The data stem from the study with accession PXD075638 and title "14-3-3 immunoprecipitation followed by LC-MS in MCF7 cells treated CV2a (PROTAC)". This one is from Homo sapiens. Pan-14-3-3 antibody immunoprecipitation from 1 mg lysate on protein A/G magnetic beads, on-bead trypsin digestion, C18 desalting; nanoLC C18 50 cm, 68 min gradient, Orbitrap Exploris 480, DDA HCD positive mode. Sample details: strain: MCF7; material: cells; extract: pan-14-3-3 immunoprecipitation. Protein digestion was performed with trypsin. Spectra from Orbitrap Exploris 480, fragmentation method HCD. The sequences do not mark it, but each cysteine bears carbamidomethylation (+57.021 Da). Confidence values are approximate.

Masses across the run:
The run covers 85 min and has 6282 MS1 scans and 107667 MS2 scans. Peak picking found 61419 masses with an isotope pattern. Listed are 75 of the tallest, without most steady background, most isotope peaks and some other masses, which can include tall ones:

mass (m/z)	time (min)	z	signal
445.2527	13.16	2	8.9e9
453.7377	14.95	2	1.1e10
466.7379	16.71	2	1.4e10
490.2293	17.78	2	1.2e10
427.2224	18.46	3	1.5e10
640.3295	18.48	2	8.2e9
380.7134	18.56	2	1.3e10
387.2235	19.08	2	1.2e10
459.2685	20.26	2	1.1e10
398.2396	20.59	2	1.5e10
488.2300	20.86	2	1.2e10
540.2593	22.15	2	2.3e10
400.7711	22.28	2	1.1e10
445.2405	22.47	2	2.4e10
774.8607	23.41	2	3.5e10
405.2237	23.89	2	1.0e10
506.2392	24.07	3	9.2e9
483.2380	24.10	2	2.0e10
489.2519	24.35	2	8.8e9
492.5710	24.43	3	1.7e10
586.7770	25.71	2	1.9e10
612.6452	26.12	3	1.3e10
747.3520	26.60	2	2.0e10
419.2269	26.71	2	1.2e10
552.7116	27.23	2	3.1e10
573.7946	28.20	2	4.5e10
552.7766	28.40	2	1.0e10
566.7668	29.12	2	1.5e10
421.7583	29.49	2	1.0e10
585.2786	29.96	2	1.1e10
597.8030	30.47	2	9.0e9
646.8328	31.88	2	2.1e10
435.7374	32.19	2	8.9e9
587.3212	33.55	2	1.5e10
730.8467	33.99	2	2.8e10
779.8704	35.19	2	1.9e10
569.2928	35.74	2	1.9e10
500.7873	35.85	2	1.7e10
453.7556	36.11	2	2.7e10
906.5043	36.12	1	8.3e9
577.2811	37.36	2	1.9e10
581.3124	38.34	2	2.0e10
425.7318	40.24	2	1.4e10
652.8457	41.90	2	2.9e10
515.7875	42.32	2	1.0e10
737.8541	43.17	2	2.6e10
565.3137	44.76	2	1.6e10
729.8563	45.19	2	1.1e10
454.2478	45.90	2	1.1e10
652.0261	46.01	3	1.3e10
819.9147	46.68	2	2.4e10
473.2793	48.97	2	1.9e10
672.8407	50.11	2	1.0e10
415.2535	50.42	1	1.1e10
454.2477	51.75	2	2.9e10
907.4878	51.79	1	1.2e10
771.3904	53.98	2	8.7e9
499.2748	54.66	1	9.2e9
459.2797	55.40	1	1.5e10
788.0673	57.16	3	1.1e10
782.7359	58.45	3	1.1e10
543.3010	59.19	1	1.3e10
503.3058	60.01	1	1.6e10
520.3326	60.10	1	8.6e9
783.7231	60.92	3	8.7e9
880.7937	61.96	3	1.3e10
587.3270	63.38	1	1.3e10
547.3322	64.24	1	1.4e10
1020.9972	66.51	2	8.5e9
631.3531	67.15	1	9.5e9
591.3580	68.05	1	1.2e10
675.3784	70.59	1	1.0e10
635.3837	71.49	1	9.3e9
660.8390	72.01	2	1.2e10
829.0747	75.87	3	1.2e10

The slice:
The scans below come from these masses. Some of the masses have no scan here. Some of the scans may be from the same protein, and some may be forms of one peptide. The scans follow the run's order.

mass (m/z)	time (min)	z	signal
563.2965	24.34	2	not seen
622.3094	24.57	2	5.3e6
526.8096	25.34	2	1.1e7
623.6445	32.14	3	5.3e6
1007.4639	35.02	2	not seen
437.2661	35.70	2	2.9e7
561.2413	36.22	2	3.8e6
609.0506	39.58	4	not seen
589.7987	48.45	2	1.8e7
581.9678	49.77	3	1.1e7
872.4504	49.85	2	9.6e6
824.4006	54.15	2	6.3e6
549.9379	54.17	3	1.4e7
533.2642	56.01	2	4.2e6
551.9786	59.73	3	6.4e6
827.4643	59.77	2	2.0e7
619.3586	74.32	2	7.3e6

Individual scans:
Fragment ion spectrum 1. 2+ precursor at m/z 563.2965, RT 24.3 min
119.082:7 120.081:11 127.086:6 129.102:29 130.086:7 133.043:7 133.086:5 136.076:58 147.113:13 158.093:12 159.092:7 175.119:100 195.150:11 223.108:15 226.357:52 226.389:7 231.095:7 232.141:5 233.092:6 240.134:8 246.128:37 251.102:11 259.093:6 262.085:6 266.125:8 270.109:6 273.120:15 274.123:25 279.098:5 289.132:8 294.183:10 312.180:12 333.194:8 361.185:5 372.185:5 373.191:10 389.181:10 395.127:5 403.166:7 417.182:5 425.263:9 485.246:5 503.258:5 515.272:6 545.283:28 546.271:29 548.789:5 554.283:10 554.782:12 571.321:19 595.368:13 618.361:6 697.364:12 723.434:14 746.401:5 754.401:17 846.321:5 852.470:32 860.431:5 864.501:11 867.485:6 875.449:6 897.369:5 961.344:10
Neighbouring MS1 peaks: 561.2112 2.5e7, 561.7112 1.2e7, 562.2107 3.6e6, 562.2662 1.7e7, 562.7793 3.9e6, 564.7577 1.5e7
Putative peptide: CLEQGLIHR
Est. probability: 99%
From: Tuberin (TSC2, P49815)
Explained peaks: 175.119 y1+, 312.180 y2+, 425.263 y3+, 595.368 y5+, 723.434 y6+, 852.470 y7+, 274.123 b2+, 403.166 b3+, 158.093 y1-NH3+, 133.043 a1+, 246.128 a2+, 554.782 precursor-NH3++

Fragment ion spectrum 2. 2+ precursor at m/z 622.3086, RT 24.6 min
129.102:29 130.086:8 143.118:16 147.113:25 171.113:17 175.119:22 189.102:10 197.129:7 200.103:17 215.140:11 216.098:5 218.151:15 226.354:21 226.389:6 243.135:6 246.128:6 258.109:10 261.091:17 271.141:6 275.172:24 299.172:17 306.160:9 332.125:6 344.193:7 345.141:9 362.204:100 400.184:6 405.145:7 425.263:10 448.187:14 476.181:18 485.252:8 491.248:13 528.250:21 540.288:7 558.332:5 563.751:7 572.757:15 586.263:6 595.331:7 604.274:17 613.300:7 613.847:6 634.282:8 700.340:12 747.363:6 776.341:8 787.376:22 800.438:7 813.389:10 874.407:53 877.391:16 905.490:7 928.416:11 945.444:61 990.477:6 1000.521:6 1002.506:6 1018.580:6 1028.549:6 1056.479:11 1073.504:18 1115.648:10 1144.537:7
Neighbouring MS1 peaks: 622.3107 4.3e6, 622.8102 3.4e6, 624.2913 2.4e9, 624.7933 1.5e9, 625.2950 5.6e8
Putative peptide: VAQASSSQYFR
Est. probability: 99%
From: Mitogen-activated protein kinase kinase kinase 5 (MAP3K5, Q99683)
Explained peaks: 175.119 y1+, 485.252 y3+, 700.340 y5+, 787.376 y6+, 874.407 y7+, 945.444 y8+, 1073.504 y9+, 1144.537 y10+, 171.113 b2+, 299.172 b3+, 928.416 y8-NH3+, 1056.479 y9-NH3+, 528.250 y9-H2O++, 143.118 a2+, 271.141 int(AQA)

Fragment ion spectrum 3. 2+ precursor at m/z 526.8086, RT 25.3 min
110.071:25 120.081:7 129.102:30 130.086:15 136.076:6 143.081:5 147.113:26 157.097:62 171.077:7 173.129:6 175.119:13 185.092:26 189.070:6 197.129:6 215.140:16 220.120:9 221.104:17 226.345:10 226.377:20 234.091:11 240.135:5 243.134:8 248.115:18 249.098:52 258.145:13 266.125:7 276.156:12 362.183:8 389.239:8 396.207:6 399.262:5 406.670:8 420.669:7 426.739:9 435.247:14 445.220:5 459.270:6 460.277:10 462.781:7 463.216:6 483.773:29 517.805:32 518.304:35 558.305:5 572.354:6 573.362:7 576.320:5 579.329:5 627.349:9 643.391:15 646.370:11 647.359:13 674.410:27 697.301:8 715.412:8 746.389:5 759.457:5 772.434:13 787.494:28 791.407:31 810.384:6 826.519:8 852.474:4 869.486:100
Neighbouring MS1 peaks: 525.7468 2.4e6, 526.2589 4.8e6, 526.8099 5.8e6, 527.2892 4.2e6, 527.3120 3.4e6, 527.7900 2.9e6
Putative peptide: QHITLALEK
Est. probability: 99%
From: MICOS complex subunit MIC60 (IMMT, Q16891)
Explained peaks: 147.113 y1+, 276.156 y2+, 389.239 y3+, 460.277 y4+, 573.362 y5+, 674.410 y6+, 787.494 y7+, 462.781 y8++, 266.125 b2+, 129.102 y1-H2O+, 130.086 y1-NH3+, 258.145 y2-H2O+, 248.115 b2-H2O+, 249.098 b2-NH3+, 362.183 b3-NH3+, 576.320 b5-NH3+, 646.370 b6-H2O+, 647.359 b6-NH3+, 759.457 b7-H2O+, 517.805 precursor-H2O++, 399.262 int(ITLA), 110.071 imm(H), 518.304 precursor-H2O++ isotope
Probable second peptide in the scan: SPPEALVQGR [z=2] - 175.119 y1+, 185.092 b2+, 459.270 y4+, 572.354 y5+, 643.391 y6+, 772.434 y7+, 869.486 y8+

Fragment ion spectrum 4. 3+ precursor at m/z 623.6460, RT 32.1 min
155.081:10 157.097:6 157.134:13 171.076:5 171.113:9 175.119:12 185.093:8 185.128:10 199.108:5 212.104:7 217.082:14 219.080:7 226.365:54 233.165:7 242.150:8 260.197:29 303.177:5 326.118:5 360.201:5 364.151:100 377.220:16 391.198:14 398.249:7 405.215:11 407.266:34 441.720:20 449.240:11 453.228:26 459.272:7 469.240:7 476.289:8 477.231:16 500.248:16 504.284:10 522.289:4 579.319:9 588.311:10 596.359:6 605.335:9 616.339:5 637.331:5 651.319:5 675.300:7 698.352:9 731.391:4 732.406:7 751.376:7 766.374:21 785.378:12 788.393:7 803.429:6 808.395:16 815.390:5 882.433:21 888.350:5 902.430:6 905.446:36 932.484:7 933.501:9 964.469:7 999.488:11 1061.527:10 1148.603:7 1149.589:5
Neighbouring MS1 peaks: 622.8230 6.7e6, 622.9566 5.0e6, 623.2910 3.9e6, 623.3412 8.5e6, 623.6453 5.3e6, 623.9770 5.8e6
Putative peptide: APAQTPAEPTPGYEVGQR
Est. probability: 99%
From: Tuberin (TSC2, P49815)
Explained peaks: 175.119 y1+, 303.177 y2+, 360.201 y3+, 459.272 y4+, 588.311 y5+, 751.376 y6+, 808.395 y7+, 905.446 y8+, 453.228 y8++, 815.390 y15++, 469.240 b5+, 637.331 b7+, 766.374 b8+, 964.469 b10+, 1061.527 b11+

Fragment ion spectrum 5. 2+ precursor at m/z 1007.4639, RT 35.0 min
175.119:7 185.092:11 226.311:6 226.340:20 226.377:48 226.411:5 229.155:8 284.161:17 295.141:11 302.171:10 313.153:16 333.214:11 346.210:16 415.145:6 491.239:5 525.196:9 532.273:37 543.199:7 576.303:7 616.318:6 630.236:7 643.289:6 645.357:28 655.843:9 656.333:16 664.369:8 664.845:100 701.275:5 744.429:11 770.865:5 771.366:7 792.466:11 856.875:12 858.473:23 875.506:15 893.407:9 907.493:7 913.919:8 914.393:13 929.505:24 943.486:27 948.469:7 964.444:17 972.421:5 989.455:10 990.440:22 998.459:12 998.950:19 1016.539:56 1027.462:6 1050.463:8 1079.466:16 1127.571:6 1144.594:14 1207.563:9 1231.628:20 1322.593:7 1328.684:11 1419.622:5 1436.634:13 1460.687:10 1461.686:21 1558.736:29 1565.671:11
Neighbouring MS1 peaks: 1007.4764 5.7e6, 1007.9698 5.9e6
Putative peptide: TSLFENDKDAGMENESVK
Est. probability: 90%
From: Leucine zipper protein 1 (LUZP1, Q86V48)
Explained peaks: 333.214 y3+, 576.303 y5+, 893.407 y8+, 964.444 y9+, 1079.466 y10+, 1207.563 y11+, 1322.593 y12+, 1436.634 y13+, 1565.671 y14+, 856.875 y15++, 302.171 b3+, 1050.463 b9+, 229.155 y2-NH3+, 1419.622 y13-NH3+, 284.161 b3-H2O+, 998.459 precursor-H2O++, 998.950 precursor-NH3++

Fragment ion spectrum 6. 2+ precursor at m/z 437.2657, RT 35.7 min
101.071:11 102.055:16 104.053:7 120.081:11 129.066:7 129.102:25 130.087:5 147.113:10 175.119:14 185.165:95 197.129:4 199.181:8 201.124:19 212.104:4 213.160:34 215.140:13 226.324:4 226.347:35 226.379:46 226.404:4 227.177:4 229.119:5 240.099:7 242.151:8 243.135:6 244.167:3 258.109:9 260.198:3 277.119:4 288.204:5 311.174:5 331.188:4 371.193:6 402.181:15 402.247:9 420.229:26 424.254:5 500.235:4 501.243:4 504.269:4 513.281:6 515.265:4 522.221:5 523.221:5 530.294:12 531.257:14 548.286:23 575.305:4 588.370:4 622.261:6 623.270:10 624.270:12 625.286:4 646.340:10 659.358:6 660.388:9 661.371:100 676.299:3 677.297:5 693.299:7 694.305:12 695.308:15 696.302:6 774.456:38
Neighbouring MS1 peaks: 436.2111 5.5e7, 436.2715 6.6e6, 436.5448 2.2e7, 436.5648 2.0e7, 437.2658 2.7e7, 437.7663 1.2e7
Putative peptide: VLLQCLK
Est. probability: 98%
From: Tuberin (TSC2, P49815) (or a close relative)
Explained peaks: 147.113 y1+, 260.198 y2+, 420.229 y3+, 548.286 y4+, 661.371 y5+, 331.188 y5++, 774.456 y6+, 213.160 b2+, 129.102 y1-H2O+, 130.087 y1-NH3+, 531.257 y4-NH3+, 185.165 a2+, 199.181 int(LL-CO), 227.177 int(LL), 242.151 int(LQ), 402.181 int(LQC), 515.265 int(LLQC), 101.071 imm(Q)

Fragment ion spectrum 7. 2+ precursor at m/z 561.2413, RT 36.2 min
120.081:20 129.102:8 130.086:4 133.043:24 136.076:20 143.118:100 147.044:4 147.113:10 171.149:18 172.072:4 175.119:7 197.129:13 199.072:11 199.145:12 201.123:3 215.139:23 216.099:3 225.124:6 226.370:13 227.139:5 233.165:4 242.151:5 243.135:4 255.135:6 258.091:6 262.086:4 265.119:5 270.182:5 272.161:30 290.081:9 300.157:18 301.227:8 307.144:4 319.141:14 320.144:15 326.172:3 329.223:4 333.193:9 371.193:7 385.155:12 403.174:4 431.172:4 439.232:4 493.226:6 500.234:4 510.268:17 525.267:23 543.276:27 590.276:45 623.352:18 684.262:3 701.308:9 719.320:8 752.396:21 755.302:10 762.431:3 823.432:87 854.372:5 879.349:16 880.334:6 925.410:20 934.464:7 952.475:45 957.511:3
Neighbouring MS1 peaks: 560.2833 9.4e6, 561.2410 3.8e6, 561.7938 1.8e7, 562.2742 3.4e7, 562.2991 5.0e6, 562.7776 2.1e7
Putative peptide: ELCEPCWK
Est. probability: 99%
From: Tuberin (TSC2, P49815)
Explained peaks: 147.113 y1+, 333.193 y2+, 493.226 y3+, 590.276 y4+, 719.320 y5+, 879.349 y6+, 243.135 b2+, 129.102 y1-H2O+, 130.086 y1-NH3+, 701.308 y5-H2O+, 431.172 y6-H2O++, 225.124 b2-H2O+, 385.155 b3-H2O+, 215.139 a2+, 133.043 imm(C(cam))
Probable second peptide in the scan: LEQEIATYR [z=2] - 175.119 y1+, 371.193 b3+, 439.232 y3+, 500.234 b4+, 510.268 y4+, 623.352 y5+, 752.396 y6+

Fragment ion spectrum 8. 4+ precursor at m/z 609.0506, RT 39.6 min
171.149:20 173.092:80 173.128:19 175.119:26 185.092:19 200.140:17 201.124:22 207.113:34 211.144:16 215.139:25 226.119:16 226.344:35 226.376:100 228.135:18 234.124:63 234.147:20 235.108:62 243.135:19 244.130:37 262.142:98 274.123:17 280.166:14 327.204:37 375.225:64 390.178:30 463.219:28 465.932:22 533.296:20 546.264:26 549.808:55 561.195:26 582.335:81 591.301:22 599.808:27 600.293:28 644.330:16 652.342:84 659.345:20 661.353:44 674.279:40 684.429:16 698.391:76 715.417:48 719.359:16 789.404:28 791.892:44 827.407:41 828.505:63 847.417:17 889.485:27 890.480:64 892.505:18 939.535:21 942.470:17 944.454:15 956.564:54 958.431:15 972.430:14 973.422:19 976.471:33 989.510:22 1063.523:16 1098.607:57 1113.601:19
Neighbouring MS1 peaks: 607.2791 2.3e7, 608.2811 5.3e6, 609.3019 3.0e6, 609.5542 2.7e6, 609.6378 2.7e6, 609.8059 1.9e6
Putative peptide: ICEEAAYSNPSLPLVHPPSHSK
Est. probability: 90%
From: Tuberin (TSC2, P49815)
Explained peaks: 234.147 y2+, 652.342 y6+, 789.404 y7+, 1098.607 y10+, 549.808 y10++, 698.391 y13++, 465.932 y13+++, 274.123 b2+, 674.279 b6+

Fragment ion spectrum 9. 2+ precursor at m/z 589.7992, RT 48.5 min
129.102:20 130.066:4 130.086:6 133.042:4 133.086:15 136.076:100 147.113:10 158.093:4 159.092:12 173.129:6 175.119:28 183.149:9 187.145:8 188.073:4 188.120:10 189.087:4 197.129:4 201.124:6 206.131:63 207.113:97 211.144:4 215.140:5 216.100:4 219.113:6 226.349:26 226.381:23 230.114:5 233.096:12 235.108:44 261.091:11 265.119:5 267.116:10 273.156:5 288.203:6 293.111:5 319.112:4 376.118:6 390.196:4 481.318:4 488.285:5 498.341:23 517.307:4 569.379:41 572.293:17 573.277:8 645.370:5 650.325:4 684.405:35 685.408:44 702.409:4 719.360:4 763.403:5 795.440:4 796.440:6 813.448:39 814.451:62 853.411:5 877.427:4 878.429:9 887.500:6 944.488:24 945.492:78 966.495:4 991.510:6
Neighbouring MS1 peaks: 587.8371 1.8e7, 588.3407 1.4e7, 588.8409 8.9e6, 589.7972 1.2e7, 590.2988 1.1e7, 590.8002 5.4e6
Putative peptide: AYMEDAPLLR
Est. probability: 99%
From: Tuberin (TSC2, P49815)
Explained peaks: 175.119 y1+, 288.203 y2+, 498.341 y4+, 569.379 y5+, 684.405 y6+, 813.448 y7+, 944.488 y8+, 235.108 b2+, 158.093 y1-NH3+, 481.318 y4-NH3+, 795.440 y7-H2O+, 207.113 a2+, 183.149 int(PL-CO), 211.144 int(PL), 233.096 int(ME-CO), 261.091 int(ME), 376.118 int(MED), 136.076 imm(Y)

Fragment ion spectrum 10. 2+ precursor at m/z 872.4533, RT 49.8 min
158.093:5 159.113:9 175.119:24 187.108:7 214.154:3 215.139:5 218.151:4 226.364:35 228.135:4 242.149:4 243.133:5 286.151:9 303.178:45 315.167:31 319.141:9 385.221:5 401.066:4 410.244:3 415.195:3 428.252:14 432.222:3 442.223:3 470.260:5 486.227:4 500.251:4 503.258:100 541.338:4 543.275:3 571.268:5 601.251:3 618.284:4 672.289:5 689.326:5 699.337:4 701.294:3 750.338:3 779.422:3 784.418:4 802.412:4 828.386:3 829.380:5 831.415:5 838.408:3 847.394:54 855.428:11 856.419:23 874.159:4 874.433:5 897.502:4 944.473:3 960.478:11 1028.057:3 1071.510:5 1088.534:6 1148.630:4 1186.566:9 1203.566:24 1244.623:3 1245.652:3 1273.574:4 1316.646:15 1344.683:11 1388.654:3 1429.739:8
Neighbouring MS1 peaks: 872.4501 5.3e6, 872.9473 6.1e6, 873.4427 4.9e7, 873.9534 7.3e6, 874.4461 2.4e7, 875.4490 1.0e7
Putative peptide: SVQLLDQIPSYDTHK
Est. probability: 99%
From: Tuberin (TSC2, P49815)
Explained peaks: 385.221 y3+, 500.251 y4+, 750.338 y6+, 847.394 y7+, 960.478 y8+, 1088.534 y9+, 1203.566 y10+, 1316.646 y11+, 1429.739 y12+, 187.108 b2+, 315.167 b3+, 428.252 b4+, 541.338 b5+, 784.418 b7+, 897.502 b8+, 829.380 y7-H2O+, 415.195 y7-H2O++, 1071.510 y9-NH3+, 410.244 b4-H2O+, 159.113 a2+, 470.260 int(QLLD), 701.294 int(PSYDTH)

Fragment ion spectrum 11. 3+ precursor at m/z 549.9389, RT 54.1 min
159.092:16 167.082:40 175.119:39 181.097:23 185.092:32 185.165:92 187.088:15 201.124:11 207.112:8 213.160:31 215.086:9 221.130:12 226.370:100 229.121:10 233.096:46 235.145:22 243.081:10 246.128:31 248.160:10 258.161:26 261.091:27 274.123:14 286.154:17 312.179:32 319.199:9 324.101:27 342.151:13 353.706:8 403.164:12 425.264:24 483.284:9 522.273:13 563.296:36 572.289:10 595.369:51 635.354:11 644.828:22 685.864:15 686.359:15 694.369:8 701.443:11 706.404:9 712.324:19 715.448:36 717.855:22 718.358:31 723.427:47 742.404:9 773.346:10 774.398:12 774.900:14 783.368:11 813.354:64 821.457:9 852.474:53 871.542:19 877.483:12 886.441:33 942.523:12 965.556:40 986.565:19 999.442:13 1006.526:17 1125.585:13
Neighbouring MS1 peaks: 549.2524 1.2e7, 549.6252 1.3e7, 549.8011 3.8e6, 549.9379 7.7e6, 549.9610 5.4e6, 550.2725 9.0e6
Relative to scan 1, this peptide measures about 522.22 Da heavier. Recurring here: scan 1's y1+, y2+, y3+, y5+, y6+ and y7+.
Putative peptide: EMVYCLEQGLIHR
Est. probability: 99%
From: Tuberin (TSC2, P49815)
Explained peaks: 175.119 y1+, 312.179 y2+, 425.264 y3+, 595.369 y5+, 723.427 y6+, 852.474 y7+, 965.556 y8+, 483.284 y8++, 1125.585 y9+, 563.296 y9++, 644.828 y10++, 694.369 y11++, 261.091 b2+, 706.404 y6-NH3+, 353.706 y6-NH3++, 243.081 b2-H2O+, 342.151 b3-H2O+, 233.096 a2+, 403.164 int(CLE)

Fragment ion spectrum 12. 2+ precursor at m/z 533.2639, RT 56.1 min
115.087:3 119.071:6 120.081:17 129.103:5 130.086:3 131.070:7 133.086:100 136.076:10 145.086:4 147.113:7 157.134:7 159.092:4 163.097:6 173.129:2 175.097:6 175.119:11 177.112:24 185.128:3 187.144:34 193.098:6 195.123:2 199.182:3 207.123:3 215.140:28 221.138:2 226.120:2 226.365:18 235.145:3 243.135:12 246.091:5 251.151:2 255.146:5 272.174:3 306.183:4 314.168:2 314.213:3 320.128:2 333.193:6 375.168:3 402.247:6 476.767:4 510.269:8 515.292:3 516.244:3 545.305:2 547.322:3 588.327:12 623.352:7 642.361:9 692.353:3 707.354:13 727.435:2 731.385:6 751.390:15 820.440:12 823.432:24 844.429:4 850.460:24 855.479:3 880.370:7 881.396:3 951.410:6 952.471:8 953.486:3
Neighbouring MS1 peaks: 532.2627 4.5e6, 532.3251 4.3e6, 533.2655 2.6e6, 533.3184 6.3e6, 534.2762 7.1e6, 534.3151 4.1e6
Putative peptide: GGMLCTLWK
Est. probability: 90%
From: Mitogen-activated protein kinase kinase kinase 5 (MAP3K5, Q99683)
Explained peaks: 147.113 y1+, 333.193 y2+, 547.322 y4+, 707.354 y5+, 820.440 y6+, 246.091 b3+, 129.103 y1-H2O+, 130.086 y1-NH3+, 159.092 imm(W)

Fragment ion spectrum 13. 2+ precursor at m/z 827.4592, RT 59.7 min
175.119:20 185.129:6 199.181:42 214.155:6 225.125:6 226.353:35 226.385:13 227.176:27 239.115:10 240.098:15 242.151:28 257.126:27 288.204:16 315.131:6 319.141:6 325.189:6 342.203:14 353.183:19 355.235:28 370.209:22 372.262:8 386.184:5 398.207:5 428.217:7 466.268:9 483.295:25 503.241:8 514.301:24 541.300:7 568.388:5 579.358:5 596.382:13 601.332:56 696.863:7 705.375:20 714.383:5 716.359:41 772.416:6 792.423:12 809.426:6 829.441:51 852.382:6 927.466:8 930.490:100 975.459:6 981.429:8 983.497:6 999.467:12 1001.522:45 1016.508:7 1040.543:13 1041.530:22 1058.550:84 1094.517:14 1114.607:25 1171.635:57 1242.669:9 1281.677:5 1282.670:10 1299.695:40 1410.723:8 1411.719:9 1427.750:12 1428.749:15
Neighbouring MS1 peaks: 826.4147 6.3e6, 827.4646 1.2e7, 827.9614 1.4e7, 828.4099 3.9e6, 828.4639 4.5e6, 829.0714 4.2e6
Putative peptide: LLQQLQTLDSPELR
Est. probability: 99%
From: Tuberin (TSC2, P49815)
Explained peaks: 175.119 y1+, 288.204 y2+, 514.301 y4+, 601.332 y5+, 716.359 y6+, 829.441 y7+, 930.490 y8+, 1058.550 y9+, 1171.635 y10+, 1299.695 y11+, 1427.750 y12+, 714.383 y12++, 227.176 b2+, 355.235 b3+, 483.295 b4+, 596.382 b5+, 1040.543 y9-H2O+, 1041.530 y9-NH3+, 1281.677 y11-H2O+, 1282.670 y11-NH3+, 1410.723 y12-NH3+, 705.375 y12-H2O++, 466.268 b4-NH3+, 579.358 b5-NH3+, 199.181 a2+, 568.388 a5+, 214.155 int(LQ-CO), 242.151 int(LQ), 257.126 int(QQ), 370.209 int(LQQ), 1411.719 y12-NH3+ isotope, 1428.749 y12+ isotope

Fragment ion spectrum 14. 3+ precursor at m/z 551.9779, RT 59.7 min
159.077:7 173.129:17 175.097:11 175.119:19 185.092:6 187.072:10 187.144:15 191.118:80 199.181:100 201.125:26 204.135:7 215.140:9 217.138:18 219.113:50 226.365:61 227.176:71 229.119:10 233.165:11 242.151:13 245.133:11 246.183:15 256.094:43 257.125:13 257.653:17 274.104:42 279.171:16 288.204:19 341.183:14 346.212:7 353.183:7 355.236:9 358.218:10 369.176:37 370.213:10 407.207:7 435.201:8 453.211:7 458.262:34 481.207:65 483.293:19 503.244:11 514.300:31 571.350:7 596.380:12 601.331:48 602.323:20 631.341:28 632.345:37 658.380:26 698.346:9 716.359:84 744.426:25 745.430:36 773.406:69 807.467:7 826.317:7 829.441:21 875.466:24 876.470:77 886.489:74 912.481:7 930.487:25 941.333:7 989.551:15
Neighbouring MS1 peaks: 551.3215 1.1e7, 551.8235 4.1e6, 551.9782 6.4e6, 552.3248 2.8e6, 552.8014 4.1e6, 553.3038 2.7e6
Same neutral mass as scan 13, at another charge and at about the same time. Recurring here: that scan's b5+, y1+, y2+, y4+, y5+, y6+, y7+ and y8+.
Putative peptide: LLQQLQTLDSPELR
Est. probability: 99%
From: Tuberin (TSC2, P49815)
Explained peaks: 175.119 y1+, 288.204 y2+, 514.300 y4+, 257.653 y4++, 601.331 y5+, 716.359 y6+, 829.441 y7+, 930.487 y8+, 227.176 b2+, 355.236 b3+, 483.293 b4+, 596.380 b5+, 698.346 y6-H2O+, 912.481 y8-H2O+, 807.467 b7-H2O+, 199.181 a2+
Probable second peptide in the scan: ILMLGLDAAGK [z=2] - 204.135 y2+, 346.212 y4+, 358.218 b3+, 631.341 y7+, 744.426 y8+, 875.466 y9+

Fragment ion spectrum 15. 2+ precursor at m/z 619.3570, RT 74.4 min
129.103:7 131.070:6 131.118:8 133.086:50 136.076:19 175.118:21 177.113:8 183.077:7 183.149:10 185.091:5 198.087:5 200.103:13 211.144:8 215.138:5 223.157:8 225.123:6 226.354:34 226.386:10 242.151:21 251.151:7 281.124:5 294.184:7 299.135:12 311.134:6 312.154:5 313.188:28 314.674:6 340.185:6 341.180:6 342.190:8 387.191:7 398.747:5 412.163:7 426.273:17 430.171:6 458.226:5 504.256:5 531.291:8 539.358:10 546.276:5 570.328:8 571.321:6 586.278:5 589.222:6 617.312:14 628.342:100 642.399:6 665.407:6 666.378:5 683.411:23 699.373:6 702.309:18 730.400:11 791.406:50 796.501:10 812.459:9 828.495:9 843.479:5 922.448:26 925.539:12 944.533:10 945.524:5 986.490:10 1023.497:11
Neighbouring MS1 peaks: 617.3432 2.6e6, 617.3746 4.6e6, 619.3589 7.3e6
Putative peptide: EKELQALLHR as its M+1 isotope
Est. probability: 75%
Other candidates: KEELQALLHR as its M+1 isotope [10%]
From: Mitogen-activated protein kinase kinase kinase 5 (MAP3K5, Q99683), if the peptide is right
Explained peaks for the first candidate: 175.118 y1+, 387.191 b3+, 628.342 b5+, 314.674 b5++, 699.373 b6+, 812.459 b7+, 925.539 b8+, 341.180 b6-H2O++, 313.188 int(LQA), 426.273 int(LQAL)

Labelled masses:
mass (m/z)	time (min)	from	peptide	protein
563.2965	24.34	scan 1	CLEQGLIHR	TSC2
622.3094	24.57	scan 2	VAQASSSQYFR	MAP3K5
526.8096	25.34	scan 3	QHITLALEK	IMMT
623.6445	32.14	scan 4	APAQTPAEPTPGYEVGQR	TSC2
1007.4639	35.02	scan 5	TSLFENDKDAGMENESVK	LUZP1
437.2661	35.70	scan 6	VLLQCLK	TSC2 (or a close relative)
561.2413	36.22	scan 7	ELCEPCWK	TSC2
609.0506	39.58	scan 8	ICEEAAYSNPSLPLVHPPSHSK	TSC2
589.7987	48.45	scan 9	AYMEDAPLLR	TSC2
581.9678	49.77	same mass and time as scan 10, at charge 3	SVQLLDQIPSYDTHK	TSC2
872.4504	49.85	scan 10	SVQLLDQIPSYDTHK	TSC2
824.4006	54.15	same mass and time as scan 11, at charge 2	EMVYCLEQGLIHR	TSC2
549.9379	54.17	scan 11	EMVYCLEQGLIHR	TSC2
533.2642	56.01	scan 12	GGMLCTLWK	MAP3K5
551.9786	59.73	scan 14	LLQQLQTLDSPELR	TSC2
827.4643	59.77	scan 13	LLQQLQTLDSPELR	TSC2
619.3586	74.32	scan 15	EKELQALLHR as its M+1 isotope (uncertain)	MAP3K5, if the peptide is right

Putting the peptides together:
- Scans 1, 4, 6, 7, 8, 9, 10, 11, 13 and 14: 9 peptides of Tuberin (TSC2, P49815). These scans cover residues 251-258, 284-293, 368-381, 692-698, 787-799, 1530-1544 and 1754-1793 of its 1807 residues. 1 of the peptides could also come from a close relative.
- Scans 2 and 12: 2 peptides of Mitogen-activated protein kinase kinase kinase 5 (MAP3K5, Q99683). These scans cover residues 263-273 and 1356-1364 of its 1374 residues. Scan 15 may belong here too.